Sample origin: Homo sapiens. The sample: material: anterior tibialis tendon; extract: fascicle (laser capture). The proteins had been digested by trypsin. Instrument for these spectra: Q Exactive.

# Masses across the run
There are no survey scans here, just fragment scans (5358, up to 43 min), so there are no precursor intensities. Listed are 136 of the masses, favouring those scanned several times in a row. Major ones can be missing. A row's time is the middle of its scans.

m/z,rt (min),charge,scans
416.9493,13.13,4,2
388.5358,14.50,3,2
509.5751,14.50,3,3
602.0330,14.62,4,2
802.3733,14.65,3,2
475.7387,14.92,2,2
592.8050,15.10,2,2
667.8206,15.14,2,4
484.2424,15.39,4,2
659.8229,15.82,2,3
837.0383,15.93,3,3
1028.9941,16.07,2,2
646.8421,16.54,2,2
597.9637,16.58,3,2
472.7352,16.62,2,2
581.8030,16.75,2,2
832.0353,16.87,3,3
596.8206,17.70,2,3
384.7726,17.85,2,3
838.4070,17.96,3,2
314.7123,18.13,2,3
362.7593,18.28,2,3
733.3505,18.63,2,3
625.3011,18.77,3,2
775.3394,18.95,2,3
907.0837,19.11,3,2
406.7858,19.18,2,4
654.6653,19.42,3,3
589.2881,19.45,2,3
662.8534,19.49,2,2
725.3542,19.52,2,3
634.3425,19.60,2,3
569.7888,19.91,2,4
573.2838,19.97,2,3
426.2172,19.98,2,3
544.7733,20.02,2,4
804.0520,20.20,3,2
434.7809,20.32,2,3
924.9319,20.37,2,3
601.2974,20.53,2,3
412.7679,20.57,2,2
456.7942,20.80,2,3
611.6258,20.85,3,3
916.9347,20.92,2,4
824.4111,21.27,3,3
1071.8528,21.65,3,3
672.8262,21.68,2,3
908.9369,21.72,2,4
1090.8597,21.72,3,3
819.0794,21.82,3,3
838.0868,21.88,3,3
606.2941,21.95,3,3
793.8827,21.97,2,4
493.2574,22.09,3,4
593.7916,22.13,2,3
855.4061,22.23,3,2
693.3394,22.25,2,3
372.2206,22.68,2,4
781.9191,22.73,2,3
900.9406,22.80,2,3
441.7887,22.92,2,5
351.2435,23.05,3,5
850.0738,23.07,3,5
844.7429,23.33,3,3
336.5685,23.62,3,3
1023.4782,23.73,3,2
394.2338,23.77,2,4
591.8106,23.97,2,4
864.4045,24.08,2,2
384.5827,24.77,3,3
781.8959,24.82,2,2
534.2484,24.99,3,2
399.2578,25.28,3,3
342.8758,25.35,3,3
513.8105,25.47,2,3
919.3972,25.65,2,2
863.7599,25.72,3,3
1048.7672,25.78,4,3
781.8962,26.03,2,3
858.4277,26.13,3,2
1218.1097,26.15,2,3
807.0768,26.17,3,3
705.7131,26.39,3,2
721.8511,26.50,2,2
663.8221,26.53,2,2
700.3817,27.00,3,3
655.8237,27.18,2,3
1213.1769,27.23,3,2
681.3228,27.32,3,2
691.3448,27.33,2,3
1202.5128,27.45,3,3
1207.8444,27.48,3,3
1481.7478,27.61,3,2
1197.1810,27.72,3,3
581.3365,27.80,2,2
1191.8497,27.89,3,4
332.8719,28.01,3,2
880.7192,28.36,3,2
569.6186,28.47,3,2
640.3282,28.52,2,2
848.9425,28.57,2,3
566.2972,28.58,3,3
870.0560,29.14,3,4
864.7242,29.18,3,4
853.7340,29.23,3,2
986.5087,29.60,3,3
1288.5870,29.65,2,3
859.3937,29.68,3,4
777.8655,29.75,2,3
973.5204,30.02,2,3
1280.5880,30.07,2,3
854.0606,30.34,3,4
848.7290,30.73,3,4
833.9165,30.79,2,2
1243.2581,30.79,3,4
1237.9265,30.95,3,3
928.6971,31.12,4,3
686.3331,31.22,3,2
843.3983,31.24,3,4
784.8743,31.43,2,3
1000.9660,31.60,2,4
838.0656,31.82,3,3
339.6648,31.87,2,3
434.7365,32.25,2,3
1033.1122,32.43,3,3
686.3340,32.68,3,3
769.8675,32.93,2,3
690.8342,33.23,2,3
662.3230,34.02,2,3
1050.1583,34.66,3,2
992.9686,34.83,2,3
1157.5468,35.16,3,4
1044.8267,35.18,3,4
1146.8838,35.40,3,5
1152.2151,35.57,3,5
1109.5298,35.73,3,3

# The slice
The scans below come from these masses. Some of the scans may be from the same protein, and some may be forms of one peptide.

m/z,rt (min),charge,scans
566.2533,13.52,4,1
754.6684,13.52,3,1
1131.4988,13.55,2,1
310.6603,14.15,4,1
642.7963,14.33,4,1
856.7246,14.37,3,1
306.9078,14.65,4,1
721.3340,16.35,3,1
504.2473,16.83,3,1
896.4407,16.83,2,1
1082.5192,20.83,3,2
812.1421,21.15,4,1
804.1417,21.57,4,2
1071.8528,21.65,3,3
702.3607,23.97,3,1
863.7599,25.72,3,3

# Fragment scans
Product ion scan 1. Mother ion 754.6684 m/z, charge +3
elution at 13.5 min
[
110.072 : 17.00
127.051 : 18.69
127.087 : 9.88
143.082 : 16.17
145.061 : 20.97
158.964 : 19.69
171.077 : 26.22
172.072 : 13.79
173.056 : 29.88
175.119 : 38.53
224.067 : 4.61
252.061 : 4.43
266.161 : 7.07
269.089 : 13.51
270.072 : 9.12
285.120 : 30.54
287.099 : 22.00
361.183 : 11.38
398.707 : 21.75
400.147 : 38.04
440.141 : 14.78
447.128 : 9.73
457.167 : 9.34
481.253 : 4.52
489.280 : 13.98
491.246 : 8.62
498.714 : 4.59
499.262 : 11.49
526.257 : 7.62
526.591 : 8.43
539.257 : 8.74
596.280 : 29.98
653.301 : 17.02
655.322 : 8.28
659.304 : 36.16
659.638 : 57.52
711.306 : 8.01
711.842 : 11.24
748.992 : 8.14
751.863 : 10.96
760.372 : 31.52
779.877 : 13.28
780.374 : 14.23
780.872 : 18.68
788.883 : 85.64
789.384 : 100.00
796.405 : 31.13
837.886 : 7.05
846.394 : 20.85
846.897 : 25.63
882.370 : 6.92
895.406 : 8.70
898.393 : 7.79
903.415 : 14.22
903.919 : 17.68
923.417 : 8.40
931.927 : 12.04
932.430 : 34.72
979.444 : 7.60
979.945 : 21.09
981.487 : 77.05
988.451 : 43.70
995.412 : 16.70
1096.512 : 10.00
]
Ion assignments:
| m/z | ion |
|---|---|
| 110.072 | Imm-H |
| 143.082 | internal P(ox)G-CO |
| 145.061 | a2 |
| 171.077 | internal P(ox)G |
| 172.072 | internal GN |
| 173.056 | b2 |
| 175.119 | y1 |
| 266.161 | internal HK |
| 269.089 | b3-H2O |
| 270.072 | b3-NH3 |
| 285.120 | internal GNP(ox) |
| 287.099 | b3 |
| 361.183 | y3 |
| 398.707 | y7^2 |
| 400.147 | b4 |
| 440.141 | b5-NH3 |
| 457.167 | b5 |
| 489.280 | y4 |
| 491.246 | y9^2 |
| 539.257 | internal PP(ox)GRD |
| 596.280 | internal PP(ox)GRDG |
| 655.322 | y12^2 |
| 659.304 | y19^3 |
| 659.638 | y19^3 iso1 |
| 711.842 | y13^2 |
| 748.992 | precursor-NH3^3 |
| 751.863 | y14-NH3^2 |
| 760.372 | y14^2 |
| 779.877 | y15-H2O^2 |
| 780.374 | y15-NH3^2 |
| 780.872 | y15-NH3^2 iso1 |
| 788.883 | y15^2 |
| 789.384 | y15^2 iso1 |
| 796.405 | y7 |
| 837.886 | y16-NH3^2 |
| 846.394 | y16^2 |
| 846.897 | y16^2 iso1 |
| 903.415 | y17^2 |
| 903.919 | y17^2 iso1 |
| 923.417 | y18-NH3^2 |
| 931.927 | y18^2 |
| 979.444 | y19-H2O^2 |
| 979.945 | y19-NH3^2 |
| 981.487 | y9 |
| 988.451 | y19^2 |
| 1096.512 | y10 |
Rank 1: DGNP(ox)GNDGPP(ox)GRDGQP(ox)GHKGER (confidence 0.75)
Protein: Collagen alpha-2(I) chain (COL1A2, P08123), if the peptide is right

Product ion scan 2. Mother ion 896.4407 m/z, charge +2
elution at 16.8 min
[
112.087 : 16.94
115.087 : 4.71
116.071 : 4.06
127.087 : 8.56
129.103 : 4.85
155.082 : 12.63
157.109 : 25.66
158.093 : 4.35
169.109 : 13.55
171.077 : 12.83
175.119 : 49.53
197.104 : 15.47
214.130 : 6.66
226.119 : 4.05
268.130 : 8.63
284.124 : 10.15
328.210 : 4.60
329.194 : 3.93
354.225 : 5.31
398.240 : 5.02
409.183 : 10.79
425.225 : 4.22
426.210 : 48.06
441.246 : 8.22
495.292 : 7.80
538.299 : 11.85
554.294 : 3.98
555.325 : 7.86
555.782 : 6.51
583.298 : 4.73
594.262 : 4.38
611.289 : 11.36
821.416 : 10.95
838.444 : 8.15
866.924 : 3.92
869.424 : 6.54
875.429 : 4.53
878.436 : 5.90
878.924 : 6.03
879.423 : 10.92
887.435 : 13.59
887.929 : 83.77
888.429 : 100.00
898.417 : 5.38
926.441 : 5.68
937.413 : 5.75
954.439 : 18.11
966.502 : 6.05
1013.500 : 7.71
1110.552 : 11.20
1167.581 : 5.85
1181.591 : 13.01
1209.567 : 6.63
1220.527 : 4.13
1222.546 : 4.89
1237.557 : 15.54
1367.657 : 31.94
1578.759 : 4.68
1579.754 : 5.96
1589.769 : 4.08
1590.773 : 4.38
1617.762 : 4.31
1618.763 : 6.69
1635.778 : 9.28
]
Ion assignments:
| m/z | ion |
|---|---|
| 112.087 | Imm-R-NH3 |
| 127.087 | internal GP-CO |
| 155.082 | internal GP |
| 157.109 | y1-H2O |
| 158.093 | y1-NH3 |
| 171.077 | internal GP(ox) |
| 175.119 | y1 |
| 197.104 | b2-NH3 |
| 214.130 | b2 |
| 268.130 | internal P(ox)GP |
| 284.124 | internal GP(ox)P(ox) |
| 425.225 | b4 |
| 441.246 | y4-NH3 |
| 538.299 | y5-NH3 |
| 555.325 | y5 |
| 555.782 | y12^2 |
| 583.298 | a6 |
| 594.262 | b6-NH3 |
| 611.289 | b6 |
| 821.416 | y8-NH3 |
| 838.444 | y8 |
| 878.436 | y9-NH3 |
| 887.435 | precursor-H2O^2 |
| 887.929 | precursor-NH3^2 |
| 888.429 | precursor-NH3^2 iso1 |
| 926.441 | a11 |
| 937.413 | b11-NH3 |
| 954.439 | b11 |
| 966.502 | y10 |
| 1110.552 | y12 |
| 1181.591 | y13 |
| 1209.567 | a14 |
| 1220.527 | b14-NH3 |
| 1237.557 | b14 |
| 1367.657 | y15 |
| 1578.759 | y17 |
| 1579.754 | y17 iso1 |
| 1589.769 | a18 |
| 1590.773 | a18 iso1 |
| 1617.762 | b18 |
| 1618.763 | b18 iso1 |
| 1635.778 | y18 |
Rank 1: RGPNGEAGSAGP(ox)P(ox)GPP(ox)GLR (confidence 0.70)
Protein: Collagen alpha-2(I) chain (COL1A2, P08123), if the peptide is right

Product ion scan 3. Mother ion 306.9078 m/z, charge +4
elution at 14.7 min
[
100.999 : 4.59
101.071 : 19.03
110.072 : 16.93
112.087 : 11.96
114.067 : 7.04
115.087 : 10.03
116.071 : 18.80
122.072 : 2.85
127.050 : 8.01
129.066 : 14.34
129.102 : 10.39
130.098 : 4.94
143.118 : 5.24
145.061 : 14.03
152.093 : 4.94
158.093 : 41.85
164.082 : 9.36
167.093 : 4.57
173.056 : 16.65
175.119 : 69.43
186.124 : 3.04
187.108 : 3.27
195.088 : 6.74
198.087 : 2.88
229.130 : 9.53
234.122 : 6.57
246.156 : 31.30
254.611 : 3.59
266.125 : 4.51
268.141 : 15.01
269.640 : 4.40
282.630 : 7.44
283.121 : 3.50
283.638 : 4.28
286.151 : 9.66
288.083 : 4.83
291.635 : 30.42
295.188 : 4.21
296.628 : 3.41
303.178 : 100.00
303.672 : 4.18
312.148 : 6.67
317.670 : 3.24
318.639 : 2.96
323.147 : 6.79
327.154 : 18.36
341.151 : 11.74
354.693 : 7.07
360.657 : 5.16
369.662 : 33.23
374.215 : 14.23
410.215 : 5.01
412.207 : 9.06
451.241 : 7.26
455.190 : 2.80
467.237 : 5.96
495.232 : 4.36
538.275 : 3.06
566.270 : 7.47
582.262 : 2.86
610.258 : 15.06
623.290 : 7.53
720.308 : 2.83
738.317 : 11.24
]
Ion assignments:
| m/z | ion |
|---|---|
| 101.071 | internal AG-CO |
| 110.072 | Imm-H |
| 112.087 | Imm-R-NH3 |
| 129.066 | internal AG |
| 145.061 | a2 |
| 152.093 | y3^2 |
| 158.093 | y1-NH3 |
| 167.093 | internal GH-CO |
| 173.056 | b2 |
| 175.119 | y1 |
| 186.124 | internal KG |
| 195.088 | internal GH |
| 229.130 | y2-NH3 |
| 246.156 | y2 |
| 266.125 | internal GHA |
| 286.151 | y3-NH3 |
| 288.083 | b3 |
| 296.628 | b6-H2O^2 |
| 303.178 | y3 |
| 323.147 | internal GHAG |
| 341.151 | b7^2 |
| 360.657 | b8-H2O^2 |
| 369.662 | b8^2 |
| 374.215 | y4 |
| 455.190 | b5-H2O |
| 582.262 | a6 |
| 610.258 | b6 |
| 720.308 | b8-H2O |
| 738.317 | b8 |
Rank 1: N(deam)GDKGHAGLAGAR (confidence 0.98)
Protein: Collagen alpha-2(I) chain (COL1A2, P08123)

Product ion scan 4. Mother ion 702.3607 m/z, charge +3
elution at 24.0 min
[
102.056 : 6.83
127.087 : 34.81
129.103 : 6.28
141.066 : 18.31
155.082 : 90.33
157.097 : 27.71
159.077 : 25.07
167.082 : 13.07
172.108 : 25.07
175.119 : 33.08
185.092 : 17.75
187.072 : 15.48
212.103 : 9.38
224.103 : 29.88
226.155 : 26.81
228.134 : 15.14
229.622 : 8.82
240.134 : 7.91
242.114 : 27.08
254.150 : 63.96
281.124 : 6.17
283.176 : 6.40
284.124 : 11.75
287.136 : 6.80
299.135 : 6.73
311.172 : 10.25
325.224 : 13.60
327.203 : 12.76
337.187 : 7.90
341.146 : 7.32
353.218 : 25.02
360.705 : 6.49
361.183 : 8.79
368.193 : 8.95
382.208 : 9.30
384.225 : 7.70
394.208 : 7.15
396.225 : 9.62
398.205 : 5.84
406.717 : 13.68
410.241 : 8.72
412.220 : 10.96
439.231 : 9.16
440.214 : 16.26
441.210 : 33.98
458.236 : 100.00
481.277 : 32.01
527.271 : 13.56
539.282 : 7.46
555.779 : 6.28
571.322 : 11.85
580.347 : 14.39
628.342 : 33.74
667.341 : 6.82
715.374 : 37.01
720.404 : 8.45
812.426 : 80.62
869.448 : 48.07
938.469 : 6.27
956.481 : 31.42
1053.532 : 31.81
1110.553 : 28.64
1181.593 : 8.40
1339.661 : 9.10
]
Ion assignments:
| m/z | ion |
|---|---|
| 102.056 | Imm-E |
| 127.087 | internal PG-CO |
| 129.103 | internal GV-CO |
| 155.082 | internal PG |
| 157.097 | internal GV |
| 159.077 | a2 |
| 167.082 | internal PS-H2O |
| 175.119 | y1 |
| 185.092 | internal PS |
| 187.072 | b2 |
| 224.103 | internal GPS-H2O |
| 228.134 | internal VGA |
| 229.622 | y4^2 |
| 242.114 | internal GPS |
| 254.150 | internal PGV |
| 284.124 | b3 |
| 287.136 | y2-NH3 |
| 299.135 | internal GPSG |
| 327.203 | internal VVGA |
| 341.146 | b4 |
| 353.218 | internal PGVV |
| 361.183 | y3 |
| 398.205 | y8-NH3^2 |
| 406.717 | y8^2 |
| 410.241 | internal PGVVG |
| 412.220 | a5 |
| 440.214 | b5 |
| 441.210 | y4-NH3 |
| 458.236 | y4 |
| 481.277 | internal PGVVGA |
| 527.271 | y11^2 |
| 539.282 | b6 |
| 555.779 | y12^2 |
| 571.322 | y5 |
| 628.342 | y6 |
| 667.341 | b8 |
| 715.374 | y7 |
| 812.426 | y8 |
| 869.448 | y9 |
| 938.469 | y10-H2O |
| 956.481 | y10 |
| 1053.532 | y11 |
| 1110.553 | y12 |
| 1181.593 | y13 |
| 1339.661 | y15 |
Rank 1: GEPGVVGAVGTAGPSGPSGLPGER (confidence 0.99)
Protein: Collagen alpha-2(I) chain (COL1A2, P08123)

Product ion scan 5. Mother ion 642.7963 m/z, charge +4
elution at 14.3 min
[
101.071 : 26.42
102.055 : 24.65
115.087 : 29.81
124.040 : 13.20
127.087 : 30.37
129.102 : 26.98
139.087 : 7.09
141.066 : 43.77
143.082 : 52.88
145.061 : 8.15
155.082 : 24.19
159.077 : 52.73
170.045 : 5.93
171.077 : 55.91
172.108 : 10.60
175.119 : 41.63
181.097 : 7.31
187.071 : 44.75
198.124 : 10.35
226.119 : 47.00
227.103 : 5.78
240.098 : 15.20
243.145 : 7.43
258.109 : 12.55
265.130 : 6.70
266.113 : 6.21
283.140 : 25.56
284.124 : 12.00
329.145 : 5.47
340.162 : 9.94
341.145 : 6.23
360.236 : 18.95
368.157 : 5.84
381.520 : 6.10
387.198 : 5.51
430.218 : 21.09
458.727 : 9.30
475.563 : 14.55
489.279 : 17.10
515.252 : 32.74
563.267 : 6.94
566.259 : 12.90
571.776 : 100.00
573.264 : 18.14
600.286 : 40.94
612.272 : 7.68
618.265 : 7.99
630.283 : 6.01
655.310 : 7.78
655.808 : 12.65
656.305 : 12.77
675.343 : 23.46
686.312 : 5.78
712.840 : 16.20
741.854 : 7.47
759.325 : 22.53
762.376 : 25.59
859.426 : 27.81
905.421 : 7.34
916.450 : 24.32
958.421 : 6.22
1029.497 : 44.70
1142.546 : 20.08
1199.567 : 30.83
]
Ion assignments:
| m/z | ion |
|---|---|
| 101.071 | Imm-Q |
| 102.055 | Imm-E |
| 127.087 | internal GP-CO |
| 143.082 | internal P(ox)G-CO |
| 145.061 | internal SG |
| 155.082 | internal GP |
| 159.077 | a2 |
| 171.077 | internal P(ox)G |
| 172.108 | y3-NH3^2 |
| 175.119 | y1 |
| 187.071 | b2 |
| 198.124 | internal PQ-CO |
| 226.119 | internal PQ |
| 227.103 | internal P(ox)P(ox) |
| 240.098 | internal P(ox)GS-H2O |
| 243.145 | internal NK |
| 258.109 | internal P(ox)GS |
| 283.140 | internal GPQ |
| 284.124 | internal GP(ox)P(ox) |
| 329.145 | internal P(ox)GSA |
| 340.162 | internal GPQG |
| 341.145 | internal GP(ox)P(ox)G |
| 360.236 | y3 |
| 381.520 | y11^3 |
| 387.198 | internal SGNK |
| 430.218 | y8^2 |
| 458.727 | y9^2 |
| 475.563 | y14^3 |
| 489.279 | y4 |
| 515.252 | y10^2 |
| 563.267 | y11-NH3^2 |
| 566.259 | internal PQGP(ox)P(ox)G |
| 571.776 | y11^2 |
| 573.264 | b6 |
| 600.286 | y12^2 |
| 612.272 | b7-H2O |
| 630.283 | b7 |
| 655.310 | y13-H2O^2 |
| 655.808 | y13-NH3^2 |
| 656.305 | y13-NH3^2 iso1 |
| 675.343 | y6 |
| 712.840 | y14^2 |
| 759.325 | b8 |
| 762.376 | y7 |
| 859.426 | y8 |
| 905.421 | y19^2 |
| 916.450 | y9 |
| 1029.497 | y10 |
| 1142.546 | y11 |
| 1199.567 | y12 |
Rank 1: GESGNKGEP(ox)GSAGPQGP(ox)P(ox)GPSGEEGKR (confidence 0.70)
Protein: Collagen alpha-2(I) chain (COL1A2, P08123), if the peptide is right

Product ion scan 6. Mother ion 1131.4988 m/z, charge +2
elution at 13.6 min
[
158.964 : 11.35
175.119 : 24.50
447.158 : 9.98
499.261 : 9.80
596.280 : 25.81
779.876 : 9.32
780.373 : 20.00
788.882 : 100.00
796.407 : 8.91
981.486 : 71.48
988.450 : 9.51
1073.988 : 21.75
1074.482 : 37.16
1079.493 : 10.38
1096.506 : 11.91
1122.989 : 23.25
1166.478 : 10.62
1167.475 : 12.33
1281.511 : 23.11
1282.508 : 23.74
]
Ion assignments:
| m/z | ion |
|---|---|
| 175.119 | y1 |
| 596.280 | internal PP(ox)GRDG |
| 779.876 | y15-H2O^2 |
| 780.373 | y15-NH3^2 |
| 788.882 | y15^2 |
| 796.407 | y7 |
| 981.486 | y9 |
| 988.450 | y19^2 |
| 1073.988 | y21^2 |
| 1074.482 | y21^2 iso1 |
| 1079.493 | y10-NH3 |
| 1096.506 | y10 |
| 1122.989 | precursor-NH3^2 |
| 1166.478 | b12 |
| 1167.475 | b12 iso1 |
| 1281.511 | b13 |
| 1282.508 | b13 iso1 |
Rank 1: DGNP(ox)GNDGPP(ox)GRDGQP(ox)GHKGER (confidence 0.35)
Protein: Collagen alpha-2(I) chain (COL1A2, P08123), if the peptide is right

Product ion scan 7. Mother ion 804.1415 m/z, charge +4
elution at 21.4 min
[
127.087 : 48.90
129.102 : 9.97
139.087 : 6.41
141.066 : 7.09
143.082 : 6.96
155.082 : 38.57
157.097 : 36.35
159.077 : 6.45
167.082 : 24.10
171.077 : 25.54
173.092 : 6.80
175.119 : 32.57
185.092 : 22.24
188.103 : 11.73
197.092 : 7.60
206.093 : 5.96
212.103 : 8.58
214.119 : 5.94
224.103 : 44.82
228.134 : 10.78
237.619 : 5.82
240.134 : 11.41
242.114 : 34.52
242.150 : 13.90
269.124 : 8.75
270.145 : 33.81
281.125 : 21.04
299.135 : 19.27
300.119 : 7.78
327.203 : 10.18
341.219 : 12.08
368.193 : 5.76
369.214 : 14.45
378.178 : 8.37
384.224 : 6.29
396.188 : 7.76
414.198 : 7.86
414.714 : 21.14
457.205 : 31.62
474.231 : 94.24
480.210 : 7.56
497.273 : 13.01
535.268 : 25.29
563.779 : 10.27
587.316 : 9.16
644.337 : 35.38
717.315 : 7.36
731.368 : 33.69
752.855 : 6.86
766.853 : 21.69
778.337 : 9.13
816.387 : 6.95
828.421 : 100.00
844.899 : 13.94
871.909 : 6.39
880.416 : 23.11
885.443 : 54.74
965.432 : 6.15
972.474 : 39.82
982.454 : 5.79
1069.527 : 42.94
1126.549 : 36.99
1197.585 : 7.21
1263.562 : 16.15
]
Ion assignments:
| m/z | ion |
|---|---|
| 127.087 | a2 |
| 129.102 | internal GV-CO |
| 141.066 | internal GT-H2O |
| 143.082 | internal P(ox)G-CO |
| 155.082 | b2 |
| 157.097 | internal GV |
| 159.077 | internal GT |
| 167.082 | internal PS-H2O |
| 171.077 | internal P(ox)G |
| 173.092 | internal TA |
| 175.119 | y1 |
| 185.092 | internal PS |
| 214.119 | a3 |
| 224.103 | b3-H2O |
| 228.134 | internal VGA |
| 237.619 | y4^2 |
| 242.114 | b3 |
| 270.145 | internal P(ox)GV |
| 281.125 | b4-H2O |
| 299.135 | b4 |
| 300.119 | internal GEP(ox) |
| 327.203 | internal VVGA |
| 368.193 | a5 |
| 369.214 | internal P(ox)GVV |
| 378.178 | b5-H2O |
| 396.188 | b5 |
| 414.714 | y8^2 |
| 457.205 | y4-NH3 |
| 474.231 | y4 |
| 480.210 | internal PP(ox)GPD |
| 497.273 | internal P(ox)GVVGA |
| 535.268 | y11^2 |
| 563.779 | y12^2 |
| 587.316 | y5 |
| 644.337 | y6 |
| 717.315 | b16^2 |
| 731.368 | y7 |
| 766.853 | b17^2 |
| 778.337 | b9 |
| 816.387 | b18^2 |
| 828.421 | y8 |
| 844.899 | b19^2 |
| 871.909 | b20-NH3^2 |
| 880.416 | b20^2 |
| 885.443 | y9 |
| 972.474 | y10 |
| 1069.527 | y11 |
| 1126.549 | y12 |
| 1197.585 | y13 |
| 1263.562 | b14 |
Rank 1: GPSGPP(ox)GPDGNKGEP(ox)GVVGAVGTAGPSGPSGLP(ox)GER (confidence 0.65)
Protein: Collagen alpha-2(I) chain (COL1A2, P08123), if the peptide is right

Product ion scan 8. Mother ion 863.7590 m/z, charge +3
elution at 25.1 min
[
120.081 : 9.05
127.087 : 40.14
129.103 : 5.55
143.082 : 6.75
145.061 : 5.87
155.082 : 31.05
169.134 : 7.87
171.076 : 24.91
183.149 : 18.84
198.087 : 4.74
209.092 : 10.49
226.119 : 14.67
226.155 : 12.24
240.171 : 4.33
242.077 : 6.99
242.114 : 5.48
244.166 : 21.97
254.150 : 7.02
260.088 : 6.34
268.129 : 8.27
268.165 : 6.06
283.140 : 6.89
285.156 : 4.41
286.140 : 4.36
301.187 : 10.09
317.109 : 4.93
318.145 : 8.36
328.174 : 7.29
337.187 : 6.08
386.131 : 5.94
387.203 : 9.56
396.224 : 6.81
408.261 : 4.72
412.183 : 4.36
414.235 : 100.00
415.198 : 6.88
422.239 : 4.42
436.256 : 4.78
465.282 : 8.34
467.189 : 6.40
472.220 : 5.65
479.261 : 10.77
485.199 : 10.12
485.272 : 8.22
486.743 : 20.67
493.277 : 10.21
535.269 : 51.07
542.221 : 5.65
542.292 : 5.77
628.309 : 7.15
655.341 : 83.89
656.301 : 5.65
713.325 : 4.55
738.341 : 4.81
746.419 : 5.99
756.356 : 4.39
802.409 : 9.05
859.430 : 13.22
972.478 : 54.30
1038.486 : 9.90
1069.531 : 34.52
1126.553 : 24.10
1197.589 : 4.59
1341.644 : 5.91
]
Ion assignments:
| m/z | ion |
|---|---|
| 120.081 | Imm-F |
| 127.087 | internal GP-CO |
| 129.103 | y1-H2O |
| 143.082 | internal P(ox)G-CO |
| 145.061 | b2 |
| 155.082 | internal GP |
| 171.076 | internal P(ox)G |
| 226.119 | internal GPA |
| 226.155 | y2-H2O |
| 242.077 | b3-H2O |
| 242.114 | internal P(ox)GA |
| 244.166 | y2 |
| 254.150 | internal VGP |
| 260.088 | b3 |
| 268.129 | internal GPP(ox) |
| 268.165 | internal GPI |
| 283.140 | internal GPAG |
| 301.187 | y3 |
| 317.109 | b4 |
| 318.145 | internal P(ox)GF |
| 328.174 | y7^2 |
| 386.131 | b5-H2O |
| 396.224 | y4-H2O |
| 412.183 | internal P(ox)GAP(ox)G |
| 414.235 | y4 |
| 415.198 | internal PP(ox)GF |
| 422.239 | internal PVGPA |
| 436.256 | internal PAGPI |
| 479.261 | internal PVGPAG |
| 485.199 | b6-H2O |
| 485.272 | y5 |
| 486.743 | y10^2 |
| 493.277 | internal PAGPIG |
| 535.269 | y11^2 |
| 542.221 | b7-H2O |
| 542.292 | y6 |
| 655.341 | y7 |
| 738.341 | b9-H2O |
| 756.356 | b9 |
| 802.409 | y8 |
| 859.430 | y9 |
| 972.478 | y10 |
| 1038.486 | b13 |
| 1069.531 | y11 |
| 1126.553 | y12 |
| 1197.589 | y13 |
| 1341.644 | y15 |
Rank 1: GSDGSVGPVGPAGPIGSAGPP(ox)GFP(ox)GAP(ox)GPK (confidence 0.90)
Protein: Collagen alpha-2(I) chain (COL1A2, P08123)

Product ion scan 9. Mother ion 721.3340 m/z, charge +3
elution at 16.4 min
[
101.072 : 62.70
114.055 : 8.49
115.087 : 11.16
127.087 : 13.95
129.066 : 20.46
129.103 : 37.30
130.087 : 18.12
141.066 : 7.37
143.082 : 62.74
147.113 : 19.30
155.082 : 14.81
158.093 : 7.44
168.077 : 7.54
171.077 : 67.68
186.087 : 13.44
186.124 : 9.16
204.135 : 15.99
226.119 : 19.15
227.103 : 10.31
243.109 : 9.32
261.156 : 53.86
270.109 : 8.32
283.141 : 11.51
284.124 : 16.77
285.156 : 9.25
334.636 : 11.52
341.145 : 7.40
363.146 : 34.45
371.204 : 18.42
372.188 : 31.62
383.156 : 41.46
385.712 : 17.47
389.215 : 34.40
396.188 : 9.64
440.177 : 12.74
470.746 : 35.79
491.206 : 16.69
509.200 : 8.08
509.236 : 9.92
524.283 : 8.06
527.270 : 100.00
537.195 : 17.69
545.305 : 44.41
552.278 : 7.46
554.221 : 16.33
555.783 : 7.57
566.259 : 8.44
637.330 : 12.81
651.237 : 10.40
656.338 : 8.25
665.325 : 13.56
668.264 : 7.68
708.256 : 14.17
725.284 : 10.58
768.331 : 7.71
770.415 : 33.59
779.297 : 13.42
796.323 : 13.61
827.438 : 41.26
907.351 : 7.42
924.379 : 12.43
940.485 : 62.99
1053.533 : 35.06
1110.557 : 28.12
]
Ion assignments:
| m/z | ion |
|---|---|
| 101.072 | a2 |
| 127.087 | internal PG-CO |
| 129.066 | b2 |
| 129.103 | y1-H2O |
| 130.087 | y1-NH3 |
| 143.082 | internal GP(ox)-CO |
| 147.113 | y1 |
| 155.082 | internal PG |
| 158.093 | internal QG-CO |
| 171.077 | internal GP(ox) |
| 186.087 | internal QG |
| 186.124 | y2-H2O |
| 204.135 | y2 |
| 226.119 | b3 |
| 227.103 | internal P(ox)P(ox) |
| 243.109 | internal NGA |
| 261.156 | y3 |
| 283.141 | b4 |
| 284.124 | internal GP(ox)P(ox) |
| 285.156 | internal QGV |
| 341.145 | internal GP(ox)P(ox)G |
| 371.204 | y4-H2O |
| 372.188 | y4-NH3 |
| 383.156 | internal PGP(ox)D |
| 385.712 | y8^2 |
| 389.215 | y4 |
| 396.188 | b5 |
| 440.177 | internal PGP(ox)DG |
| 470.746 | y10^2 |
| 509.236 | internal P(ox)P(ox)GPQ |
| 527.270 | y11^2 |
| 545.305 | y6 |
| 552.278 | internal P(ox)GPQGV |
| 554.221 | internal PGP(ox)DGN |
| 555.783 | y12^2 |
| 566.259 | internal P(ox)P(ox)GPQG |
| 656.338 | y7-NH3 |
| 768.331 | a9 |
| 770.415 | y8 |
| 779.297 | b9-NH3 |
| 796.323 | b9 |
| 827.438 | y9 |
| 907.351 | b11-NH3 |
| 924.379 | b11 |
| 940.485 | y10 |
| 1053.533 | y11 |
| 1110.557 | y12 |
Rank 1: GAPGP(ox)DGNNGAQGP(ox)P(ox)GPQGVQGGK (confidence 0.40) / GAP(ox)GPDGNNGAQGP(ox)P(ox)GPQGVQGGK (confidence 0.30)
Protein: Collagen alpha-2(I) chain (COL1A2, P08123), if the peptide is right

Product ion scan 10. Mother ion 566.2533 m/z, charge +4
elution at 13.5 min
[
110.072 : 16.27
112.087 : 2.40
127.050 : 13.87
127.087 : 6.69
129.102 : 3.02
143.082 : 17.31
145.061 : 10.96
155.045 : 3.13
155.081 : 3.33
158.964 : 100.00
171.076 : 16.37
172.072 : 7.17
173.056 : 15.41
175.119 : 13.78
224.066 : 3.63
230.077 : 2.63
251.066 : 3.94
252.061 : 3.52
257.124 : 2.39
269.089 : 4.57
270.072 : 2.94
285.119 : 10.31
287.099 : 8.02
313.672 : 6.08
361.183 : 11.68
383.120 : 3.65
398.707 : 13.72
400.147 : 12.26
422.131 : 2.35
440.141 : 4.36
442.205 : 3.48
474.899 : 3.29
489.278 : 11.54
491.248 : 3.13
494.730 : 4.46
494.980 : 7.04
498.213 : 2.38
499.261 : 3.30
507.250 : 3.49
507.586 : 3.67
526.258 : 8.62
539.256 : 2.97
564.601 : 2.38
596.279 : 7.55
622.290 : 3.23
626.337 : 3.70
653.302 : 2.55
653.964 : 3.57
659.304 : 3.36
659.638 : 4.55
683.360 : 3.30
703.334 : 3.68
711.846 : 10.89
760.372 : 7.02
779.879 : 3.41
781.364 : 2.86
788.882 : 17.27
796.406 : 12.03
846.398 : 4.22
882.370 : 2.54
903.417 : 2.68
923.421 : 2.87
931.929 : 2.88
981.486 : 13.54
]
Ion assignments:
| m/z | ion |
|---|---|
| 110.072 | Imm-H |
| 112.087 | Imm-R-NH3 |
| 127.087 | internal GP-CO |
| 143.082 | internal P(ox)G-CO |
| 145.061 | a2 |
| 155.045 | b2-H2O |
| 155.081 | internal GP |
| 171.076 | internal P(ox)G |
| 172.072 | internal GN |
| 173.056 | b2 |
| 175.119 | y1 |
| 230.077 | internal ND |
| 269.089 | b3-H2O |
| 270.072 | b3-NH3 |
| 285.119 | internal GNP(ox) |
| 287.099 | b3 |
| 313.672 | y5^2 |
| 361.183 | y3 |
| 383.120 | b4-NH3 |
| 398.707 | y7^2 |
| 400.147 | b4 |
| 440.141 | b5-NH3 |
| 442.205 | internal P(ox)GRD |
| 474.899 | y13^3 |
| 489.278 | y4 |
| 491.248 | y9^2 |
| 494.730 | y19^4 |
| 494.980 | y19^4 iso1 |
| 507.250 | y14^3 |
| 507.586 | y14^3 iso1 |
| 526.258 | y15^3 |
| 539.256 | internal PP(ox)GRD |
| 564.601 | y16^3 |
| 596.279 | internal PP(ox)GRDG |
| 626.337 | y5 |
| 659.304 | y19^3 |
| 659.638 | y19^3 iso1 |
| 683.360 | y6 |
| 703.334 | y13-NH3^2 |
| 711.846 | y13^2 |
| 760.372 | y14^2 |
| 779.879 | y15-H2O^2 |
| 788.882 | y15^2 |
| 796.406 | y7 |
| 846.398 | y16^2 |
| 903.417 | y17^2 |
| 923.421 | y18-NH3^2 |
| 931.929 | y18^2 |
| 981.486 | y9 |
Rank 1: DGNP(ox)GNDGPP(ox)GRDGQP(ox)GHKGER (confidence 0.75)
Protein: Collagen alpha-2(I) chain (COL1A2, P08123), if the peptide is right

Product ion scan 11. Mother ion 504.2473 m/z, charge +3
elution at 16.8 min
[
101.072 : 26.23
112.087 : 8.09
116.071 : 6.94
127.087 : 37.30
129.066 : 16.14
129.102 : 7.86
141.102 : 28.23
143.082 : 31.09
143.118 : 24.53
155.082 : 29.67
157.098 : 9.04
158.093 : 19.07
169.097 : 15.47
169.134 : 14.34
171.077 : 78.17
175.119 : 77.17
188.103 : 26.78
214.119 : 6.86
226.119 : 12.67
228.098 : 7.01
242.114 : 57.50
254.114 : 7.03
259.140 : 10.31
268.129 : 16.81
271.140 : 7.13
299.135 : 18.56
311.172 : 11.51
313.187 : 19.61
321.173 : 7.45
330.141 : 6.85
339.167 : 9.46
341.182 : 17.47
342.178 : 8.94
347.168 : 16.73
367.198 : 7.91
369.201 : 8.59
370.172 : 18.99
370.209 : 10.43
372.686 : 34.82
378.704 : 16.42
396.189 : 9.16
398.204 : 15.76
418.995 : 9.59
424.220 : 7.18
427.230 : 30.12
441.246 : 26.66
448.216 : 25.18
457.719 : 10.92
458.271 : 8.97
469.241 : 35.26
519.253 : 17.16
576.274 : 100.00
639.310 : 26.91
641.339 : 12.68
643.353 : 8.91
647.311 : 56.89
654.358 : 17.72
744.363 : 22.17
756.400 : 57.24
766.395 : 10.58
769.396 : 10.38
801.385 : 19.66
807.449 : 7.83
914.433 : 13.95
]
Ion assignments:
| m/z | ion |
|---|---|
| 101.072 | a2 |
| 112.087 | Imm-R-NH3 |
| 127.087 | internal GP-CO |
| 129.066 | b2 |
| 129.102 | internal VG-CO |
| 141.102 | internal PA-CO |
| 143.082 | internal P(ox)G-CO |
| 155.082 | internal GP |
| 157.098 | internal VG |
| 158.093 | y1-NH3 |
| 169.097 | internal PA |
| 171.077 | internal P(ox)G |
| 175.119 | y1 |
| 214.119 | a3 |
| 226.119 | internal GPA |
| 242.114 | b3 |
| 268.129 | internal P(ox)GP |
| 271.140 | a4 |
| 299.135 | b4 |
| 330.141 | y3-NH3 |
| 339.167 | internal AP(ox)GP |
| 341.182 | internal P(ox)GAV |
| 342.178 | a5 |
| 347.168 | y3 |
| 370.172 | b5 |
| 372.686 | y8^2 |
| 396.189 | internal P(ox)GPAG |
| 398.204 | internal P(ox)GAVG |
| 441.246 | a6 |
| 448.216 | y4 |
| 457.719 | y10^2 |
| 469.241 | b6 |
| 519.253 | y5 |
| 576.274 | y6 |
| 647.311 | y7 |
| 744.363 | y8 |
| 801.385 | y9 |
| 914.433 | y10 |
Rank 1: GAP(ox)GAVGAP(ox)GPAGATGDR (confidence 0.70)
Protein: Collagen alpha-2(I) chain (COL1A2, P08123), if the peptide is right

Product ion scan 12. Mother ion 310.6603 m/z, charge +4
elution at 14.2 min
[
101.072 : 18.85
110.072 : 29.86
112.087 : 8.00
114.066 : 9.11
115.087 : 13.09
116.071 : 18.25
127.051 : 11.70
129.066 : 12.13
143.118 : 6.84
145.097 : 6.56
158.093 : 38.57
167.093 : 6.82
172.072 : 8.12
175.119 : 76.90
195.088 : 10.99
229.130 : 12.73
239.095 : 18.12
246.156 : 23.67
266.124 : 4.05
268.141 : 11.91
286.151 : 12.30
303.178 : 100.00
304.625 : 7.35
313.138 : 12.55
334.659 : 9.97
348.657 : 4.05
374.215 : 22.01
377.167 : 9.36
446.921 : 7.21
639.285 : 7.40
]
Against scan 3, this peptide measures about 15.01 Da heavier. Shared peaks include scan 3's y1, y2, y3 and y4. Shifted by that mass, divided by the ion's charge: scan 3's b7^2 to 348.657, b8^2 to 377.167.
Ion assignments:
| m/z | ion |
|---|---|
| 101.072 | internal AG-CO |
| 110.072 | Imm-H |
| 112.087 | Imm-R-NH3 |
| 129.066 | internal AG |
| 158.093 | y1-NH3 |
| 172.072 | b2 |
| 175.119 | y1 |
| 229.130 | y2-NH3 |
| 246.156 | y2 |
| 286.151 | y3-NH3 |
| 303.178 | y3 |
| 304.625 | b6-NH3^2 |
| 313.138 | b6^2 |
| 348.657 | b7^2 |
| 374.215 | y4 |
| 377.167 | b8^2 |
Rank 1: NGDKGH(ox)AGLAGAR (confidence 0.70)
Protein: Collagen alpha-2(I) chain (COL1A2, P08123), if the peptide is right

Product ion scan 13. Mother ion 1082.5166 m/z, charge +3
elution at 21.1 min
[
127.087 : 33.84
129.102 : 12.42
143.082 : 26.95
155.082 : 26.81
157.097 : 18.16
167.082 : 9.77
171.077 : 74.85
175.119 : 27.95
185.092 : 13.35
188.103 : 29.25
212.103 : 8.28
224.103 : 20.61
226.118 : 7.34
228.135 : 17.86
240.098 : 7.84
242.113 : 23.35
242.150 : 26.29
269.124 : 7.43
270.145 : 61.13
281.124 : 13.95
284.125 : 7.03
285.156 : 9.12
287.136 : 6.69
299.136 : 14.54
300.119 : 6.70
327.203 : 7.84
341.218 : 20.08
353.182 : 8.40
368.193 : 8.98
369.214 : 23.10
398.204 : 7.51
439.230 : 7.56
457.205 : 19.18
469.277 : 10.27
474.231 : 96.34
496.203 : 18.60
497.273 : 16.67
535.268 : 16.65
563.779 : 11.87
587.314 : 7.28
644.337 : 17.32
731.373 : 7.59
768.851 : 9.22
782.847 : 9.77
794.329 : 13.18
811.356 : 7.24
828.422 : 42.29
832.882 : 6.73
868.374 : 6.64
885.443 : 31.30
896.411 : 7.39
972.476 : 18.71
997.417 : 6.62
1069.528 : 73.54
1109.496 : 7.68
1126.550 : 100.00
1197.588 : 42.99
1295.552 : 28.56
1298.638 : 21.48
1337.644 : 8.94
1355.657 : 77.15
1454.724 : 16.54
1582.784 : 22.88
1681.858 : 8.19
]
Ion assignments:
| m/z | ion |
|---|---|
| 127.087 | a2 |
| 129.102 | internal GV-CO |
| 143.082 | internal GP(ox)-CO |
| 155.082 | b2 |
| 157.097 | internal GV |
| 167.082 | internal PS-H2O |
| 171.077 | internal GP(ox) |
| 175.119 | y1 |
| 185.092 | internal PS |
| 224.103 | b3-H2O |
| 226.118 | internal AGP |
| 228.135 | internal VGA |
| 242.113 | b3 |
| 270.145 | internal P(ox)GV |
| 281.124 | b4-H2O |
| 284.125 | internal GP(ox)P(ox) |
| 285.156 | y5-H2O^2 |
| 287.136 | y2-NH3 |
| 299.136 | b4 |
| 300.119 | internal GEP(ox) |
| 327.203 | internal VVGA |
| 369.214 | internal P(ox)GVV |
| 457.205 | y4-NH3 |
| 474.231 | y4 |
| 497.273 | internal P(ox)GVVGA |
| 535.268 | y11^2 |
| 563.779 | y12^2 |
| 587.314 | y5 |
| 644.337 | y6 |
| 731.373 | y7 |
| 782.847 | b17^2 |
| 828.422 | y8 |
| 885.443 | y9 |
| 896.411 | b20^2 |
| 972.476 | y10 |
| 1069.528 | y11 |
| 1109.496 | b12 |
| 1126.550 | y12 |
| 1197.588 | y13 |
| 1295.552 | b14 |
| 1298.638 | y14 |
| 1337.644 | y15-H2O |
| 1355.657 | y15 |
| 1454.724 | y16 |
| 1582.784 | y18 |
| 1681.858 | y19 |
Rank 1: GPSGP(ox)P(ox)GP(ox)DGNKGEP(ox)GVVGAVGTAGPSGPSGLP(ox)GER (confidence 0.70)
Protein: Collagen alpha-2(I) chain (COL1A2, P08123), if the peptide is right

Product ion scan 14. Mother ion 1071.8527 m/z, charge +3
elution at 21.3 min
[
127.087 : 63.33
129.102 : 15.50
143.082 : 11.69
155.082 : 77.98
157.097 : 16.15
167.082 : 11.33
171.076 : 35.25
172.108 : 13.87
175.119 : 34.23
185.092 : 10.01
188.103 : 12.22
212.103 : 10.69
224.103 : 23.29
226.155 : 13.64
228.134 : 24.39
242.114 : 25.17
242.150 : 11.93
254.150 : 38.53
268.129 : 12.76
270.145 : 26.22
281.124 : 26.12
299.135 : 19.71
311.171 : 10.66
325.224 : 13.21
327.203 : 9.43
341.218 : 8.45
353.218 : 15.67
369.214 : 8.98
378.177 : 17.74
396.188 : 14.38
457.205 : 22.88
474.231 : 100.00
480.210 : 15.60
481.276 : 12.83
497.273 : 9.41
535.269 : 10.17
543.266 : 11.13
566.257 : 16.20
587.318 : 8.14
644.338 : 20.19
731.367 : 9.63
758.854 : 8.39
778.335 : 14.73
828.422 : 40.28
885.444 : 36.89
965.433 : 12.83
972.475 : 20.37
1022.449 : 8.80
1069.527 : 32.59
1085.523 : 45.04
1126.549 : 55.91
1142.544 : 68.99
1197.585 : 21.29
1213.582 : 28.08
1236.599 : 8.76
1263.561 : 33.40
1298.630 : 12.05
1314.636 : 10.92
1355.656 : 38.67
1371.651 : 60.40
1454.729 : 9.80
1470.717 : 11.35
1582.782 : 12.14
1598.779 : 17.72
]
Ion assignments:
| m/z | ion |
|---|---|
| 127.087 | a2 |
| 129.102 | internal GV-CO |
| 143.082 | internal P(ox)G-CO |
| 155.082 | b2 |
| 157.097 | internal GV |
| 167.082 | internal PS-H2O |
| 171.076 | internal P(ox)G |
| 175.119 | y1 |
| 185.092 | internal PS |
| 224.103 | b3-H2O |
| 228.134 | internal VGA |
| 242.114 | b3 |
| 254.150 | internal PGV |
| 268.129 | internal GPP(ox) |
| 281.124 | b4-H2O |
| 299.135 | b4 |
| 327.203 | internal VVGA |
| 353.218 | internal PGVV |
| 378.177 | b5-H2O |
| 396.188 | b5 |
| 457.205 | y4-NH3 |
| 474.231 | y4 |
| 480.210 | internal PP(ox)GPD |
| 481.276 | internal PGVVGA |
| 543.266 | y11^2 |
| 566.257 | b7 |
| 587.318 | y5 |
| 644.338 | y6 |
| 731.367 | y7 |
| 758.854 | b17^2 |
| 778.335 | b9 |
| 828.422 | y8 |
| 885.444 | y9 |
| 972.475 | y10 |
| 1085.523 | y11 |
| 1142.544 | y12 |
| 1213.582 | y13 |
| 1263.561 | b14 |
| 1314.636 | y14 |
| 1371.651 | y15 |
| 1470.717 | y16 |
| 1598.779 | y18 |
Rank 1: GPSGPP(ox)GPDGNKGEPGVVGAVGTAGP(ox)SGPSGLP(ox)GER (confidence 0.40) / GPSGPP(ox)GPDGNKGEP(ox)GVVGAVGTAGPSGPSGLP(ox)GER (confidence 0.30)
Protein: Collagen alpha-2(I) chain (COL1A2, P08123), if the peptide is right

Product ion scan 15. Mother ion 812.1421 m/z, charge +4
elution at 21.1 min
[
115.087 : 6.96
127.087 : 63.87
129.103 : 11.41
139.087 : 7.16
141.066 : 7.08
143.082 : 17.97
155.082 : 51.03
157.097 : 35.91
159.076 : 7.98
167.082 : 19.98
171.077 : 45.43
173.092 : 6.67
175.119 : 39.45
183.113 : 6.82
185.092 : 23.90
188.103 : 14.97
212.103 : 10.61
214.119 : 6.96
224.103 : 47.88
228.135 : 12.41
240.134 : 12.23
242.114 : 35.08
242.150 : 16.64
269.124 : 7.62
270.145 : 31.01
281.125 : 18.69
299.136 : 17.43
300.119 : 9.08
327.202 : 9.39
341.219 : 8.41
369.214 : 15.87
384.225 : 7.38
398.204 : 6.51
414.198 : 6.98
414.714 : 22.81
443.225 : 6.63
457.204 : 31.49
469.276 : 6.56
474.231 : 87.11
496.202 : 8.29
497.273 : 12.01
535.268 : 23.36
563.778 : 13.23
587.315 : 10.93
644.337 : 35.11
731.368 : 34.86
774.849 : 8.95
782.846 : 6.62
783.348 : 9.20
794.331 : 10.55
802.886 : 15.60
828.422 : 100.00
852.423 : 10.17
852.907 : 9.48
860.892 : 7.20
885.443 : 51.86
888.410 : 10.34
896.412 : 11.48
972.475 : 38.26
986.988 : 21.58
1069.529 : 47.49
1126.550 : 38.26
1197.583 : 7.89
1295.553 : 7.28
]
Ion assignments:
| m/z | ion |
|---|---|
| 127.087 | a2 |
| 129.103 | internal GV-CO |
| 141.066 | internal GT-H2O |
| 143.082 | internal GP(ox)-CO |
| 155.082 | b2 |
| 157.097 | internal GV |
| 159.076 | internal GT |
| 167.082 | internal PS-H2O |
| 171.077 | internal GP(ox) |
| 173.092 | internal TA |
| 175.119 | y1 |
| 185.092 | internal PS |
| 214.119 | a3 |
| 224.103 | b3-H2O |
| 228.135 | internal VGA |
| 242.114 | b3 |
| 270.145 | internal P(ox)GV |
| 281.125 | b4-H2O |
| 299.136 | b4 |
| 300.119 | internal GEP(ox) |
| 327.202 | internal VVGA |
| 369.214 | internal P(ox)GVV |
| 414.714 | y8^2 |
| 443.225 | y9^2 |
| 457.204 | y4-NH3 |
| 474.231 | y4 |
| 497.273 | internal P(ox)GVVGA |
| 535.268 | y11^2 |
| 563.778 | y12^2 |
| 587.315 | y5 |
| 644.337 | y6 |
| 731.368 | y7 |
| 782.846 | b17^2 |
| 783.348 | b17^2 iso1 |
| 828.422 | y8 |
| 860.892 | b19^2 |
| 885.443 | y9 |
| 896.412 | b20^2 |
| 972.475 | y10 |
| 1069.529 | y11 |
| 1126.550 | y12 |
| 1197.583 | y13 |
| 1295.553 | b14 |
Rank 1: GPSGP(ox)P(ox)GP(ox)DGNKGEP(ox)GVVGAVGTAGPSGPSGLP(ox)GER (confidence 0.50)
Protein: Collagen alpha-2(I) chain (COL1A2, P08123), if the peptide is right

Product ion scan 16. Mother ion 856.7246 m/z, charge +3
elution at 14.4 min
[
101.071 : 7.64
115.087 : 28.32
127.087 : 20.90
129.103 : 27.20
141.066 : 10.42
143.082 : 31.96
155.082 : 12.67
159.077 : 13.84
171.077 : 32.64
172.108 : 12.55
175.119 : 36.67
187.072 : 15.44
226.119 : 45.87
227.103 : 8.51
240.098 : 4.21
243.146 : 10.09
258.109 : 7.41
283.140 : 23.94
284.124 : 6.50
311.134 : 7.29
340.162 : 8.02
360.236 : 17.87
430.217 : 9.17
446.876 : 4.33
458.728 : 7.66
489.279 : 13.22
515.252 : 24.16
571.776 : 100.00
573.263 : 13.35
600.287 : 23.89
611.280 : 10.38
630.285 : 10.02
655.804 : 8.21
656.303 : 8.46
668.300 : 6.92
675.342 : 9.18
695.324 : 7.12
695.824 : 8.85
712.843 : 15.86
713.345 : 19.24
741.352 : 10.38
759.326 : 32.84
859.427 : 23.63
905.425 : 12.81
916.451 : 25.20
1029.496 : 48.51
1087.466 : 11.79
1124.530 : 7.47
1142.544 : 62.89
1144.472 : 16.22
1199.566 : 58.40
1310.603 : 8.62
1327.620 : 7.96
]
Ion assignments:
| m/z | ion |
|---|---|
| 101.071 | Imm-Q |
| 127.087 | internal GP-CO |
| 143.082 | internal P(ox)G-CO |
| 155.082 | internal GP |
| 159.077 | a2 |
| 171.077 | internal P(ox)G |
| 172.108 | y3-NH3^2 |
| 175.119 | y1 |
| 187.072 | b2 |
| 226.119 | internal PQ |
| 227.103 | internal P(ox)P(ox) |
| 240.098 | internal P(ox)GS-H2O |
| 243.146 | internal NK |
| 258.109 | internal P(ox)GS |
| 283.140 | internal GPQ |
| 284.124 | internal GP(ox)P(ox) |
| 340.162 | internal GPQG |
| 360.236 | y3 |
| 430.217 | y8^2 |
| 458.728 | y9^2 |
| 489.279 | y4 |
| 515.252 | y10^2 |
| 571.776 | y11^2 |
| 573.263 | b6 |
| 600.287 | y12^2 |
| 630.285 | b7 |
| 655.804 | y13-NH3^2 |
| 656.303 | y13-NH3^2 iso1 |
| 675.342 | y6 |
| 712.843 | y14^2 |
| 713.345 | y14^2 iso1 |
| 741.352 | y15^2 |
| 759.326 | b8 |
| 859.427 | y8 |
| 905.425 | y19^2 |
| 916.451 | y9 |
| 1029.496 | y10 |
| 1087.466 | b12 |
| 1124.530 | y11-H2O |
| 1142.544 | y11 |
| 1199.566 | y12 |
| 1310.603 | y13-NH3 |
| 1327.620 | y13 |
Rank 1: GESGNKGEP(ox)GSAGPQGP(ox)P(ox)GPSGEEGKR (confidence 0.70)
Protein: Collagen alpha-2(I) chain (COL1A2, P08123), if the peptide is right

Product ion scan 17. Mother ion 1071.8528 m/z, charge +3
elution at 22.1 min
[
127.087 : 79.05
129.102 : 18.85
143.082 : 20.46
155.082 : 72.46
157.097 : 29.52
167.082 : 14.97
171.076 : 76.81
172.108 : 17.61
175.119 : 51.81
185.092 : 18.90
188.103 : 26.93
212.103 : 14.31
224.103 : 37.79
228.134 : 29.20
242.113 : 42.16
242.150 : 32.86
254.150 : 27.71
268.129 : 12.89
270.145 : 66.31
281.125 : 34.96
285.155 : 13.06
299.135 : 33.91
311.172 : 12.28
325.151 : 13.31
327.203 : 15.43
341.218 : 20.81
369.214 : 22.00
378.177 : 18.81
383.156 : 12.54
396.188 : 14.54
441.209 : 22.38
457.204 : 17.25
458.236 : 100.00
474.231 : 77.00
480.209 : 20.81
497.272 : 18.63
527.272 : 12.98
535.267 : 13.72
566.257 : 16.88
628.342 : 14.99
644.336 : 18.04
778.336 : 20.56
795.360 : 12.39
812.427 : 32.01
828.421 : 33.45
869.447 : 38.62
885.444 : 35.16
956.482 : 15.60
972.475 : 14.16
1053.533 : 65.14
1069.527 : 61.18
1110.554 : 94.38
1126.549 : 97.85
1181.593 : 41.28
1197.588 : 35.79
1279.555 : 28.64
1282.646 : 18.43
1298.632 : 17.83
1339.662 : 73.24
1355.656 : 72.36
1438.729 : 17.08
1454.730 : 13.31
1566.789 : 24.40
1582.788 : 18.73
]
Ion assignments:
| m/z | ion |
|---|---|
| 127.087 | a2 |
| 129.102 | internal GV-CO |
| 143.082 | internal P(ox)G-CO |
| 155.082 | b2 |
| 157.097 | internal GV |
| 167.082 | internal PS-H2O |
| 171.076 | internal P(ox)G |
| 175.119 | y1 |
| 185.092 | internal PS |
| 224.103 | b3-H2O |
| 228.134 | internal VGA |
| 242.113 | b3 |
| 268.129 | internal GPP(ox) |
| 270.145 | internal P(ox)GV |
| 281.125 | b4-H2O |
| 285.155 | y5-H2O^2 |
| 299.135 | b4 |
| 325.151 | internal GPP(ox)G |
| 327.203 | internal VVGA |
| 369.214 | internal P(ox)GVV |
| 378.177 | b5-H2O |
| 383.156 | internal P(ox)GPD |
| 396.188 | b5 |
| 457.204 | y4-NH3 |
| 474.231 | y4 |
| 480.209 | internal PP(ox)GPD |
| 497.272 | internal P(ox)GVVGA |
| 535.267 | y11^2 |
| 566.257 | b7 |
| 644.336 | y6 |
| 778.336 | b9 |
| 828.421 | y8 |
| 885.444 | y9 |
| 972.475 | y10 |
| 1069.527 | y11 |
| 1126.549 | y12 |
| 1181.593 | y26-NH3^2 |
| 1197.588 | y13 |
| 1298.632 | y14 |
| 1355.656 | y15 |
| 1454.730 | y16 |
| 1582.788 | y18 |
Rank 1: GPSGPP(ox)GPDGNKGEP(ox)GVVGAVGTAGPSGPSGLP(ox)GER (confidence 0.35) / GPSGPP(ox)GP(ox)DGNKGEPGVVGAVGTAGPSGPSGLP(ox)GER (confidence 0.15) / GPSGPP(ox)GP(ox)DGNKGEP(ox)GVVGAVGTAGPSGPSGLPGER (confidence 0.15)
Protein: Collagen alpha-2(I) chain (COL1A2, P08123), if the peptide is right

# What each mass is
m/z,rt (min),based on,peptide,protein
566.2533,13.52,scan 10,DGNP(ox)GNDGPP(ox)GRDGQP(ox)GHKGER (uncertain),"COL1A2, if the peptide is right"
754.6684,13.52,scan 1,DGNP(ox)GNDGPP(ox)GRDGQP(ox)GHKGER (uncertain),"COL1A2, if the peptide is right"
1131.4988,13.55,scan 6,DGNP(ox)GNDGPP(ox)GRDGQP(ox)GHKGER (only a guess),"COL1A2, if the peptide is right"
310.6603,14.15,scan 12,NGDKGH(ox)AGLAGAR (uncertain),"COL1A2, if the peptide is right"
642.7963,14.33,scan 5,GESGNKGEP(ox)GSAGPQGP(ox)P(ox)GPSGEEGKR (uncertain),"COL1A2, if the peptide is right"
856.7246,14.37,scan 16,GESGNKGEP(ox)GSAGPQGP(ox)P(ox)GPSGEEGKR (uncertain),"COL1A2, if the peptide is right"
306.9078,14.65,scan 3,N(deam)GDKGHAGLAGAR,COL1A2
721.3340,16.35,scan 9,GAPGP(ox)DGNNGAQGP(ox)P(ox)GPQGVQGGK (only a guess),"COL1A2, if the peptide is right"
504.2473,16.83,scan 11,GAP(ox)GAVGAP(ox)GPAGATGDR (uncertain),"COL1A2, if the peptide is right"
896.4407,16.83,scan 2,RGPNGEAGSAGP(ox)P(ox)GPP(ox)GLR (uncertain),"COL1A2, if the peptide is right"
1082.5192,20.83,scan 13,GPSGP(ox)P(ox)GP(ox)DGNKGEP(ox)GVVGAVGTAGPSGPSGLP(ox)GER (uncertain),"COL1A2, if the peptide is right"
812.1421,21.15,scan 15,GPSGP(ox)P(ox)GP(ox)DGNKGEP(ox)GVVGAVGTAGPSGPSGLP(ox)GER (uncertain),"COL1A2, if the peptide is right"
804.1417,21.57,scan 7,GPSGPP(ox)GPDGNKGEP(ox)GVVGAVGTAGPSGPSGLP(ox)GER (uncertain),"COL1A2, if the peptide is right"
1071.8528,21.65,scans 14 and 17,GPSGPP(ox)GPDGNKGEPGVVGAVGTAGP(ox)SGPSGLP(ox)GER (only a guess),"COL1A2, if the peptide is right"
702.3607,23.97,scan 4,GEPGVVGAVGTAGPSGPSGLPGER,COL1A2
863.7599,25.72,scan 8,GSDGSVGPVGPAGPIGSAGPP(ox)GFP(ox)GAP(ox)GPK,COL1A2

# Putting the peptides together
- Scans 3, 4 and 8: 3 peptides of Collagen alpha-2(I) chain (COL1A2, P08123). These scans cover residues 235-264, 507-519 and 622-645 of its 1366 residues. Scans 1, 2, 5, 6, 7, 9, 10, 11, 12, 13, 14, 15, 16 and 17 may belong here too.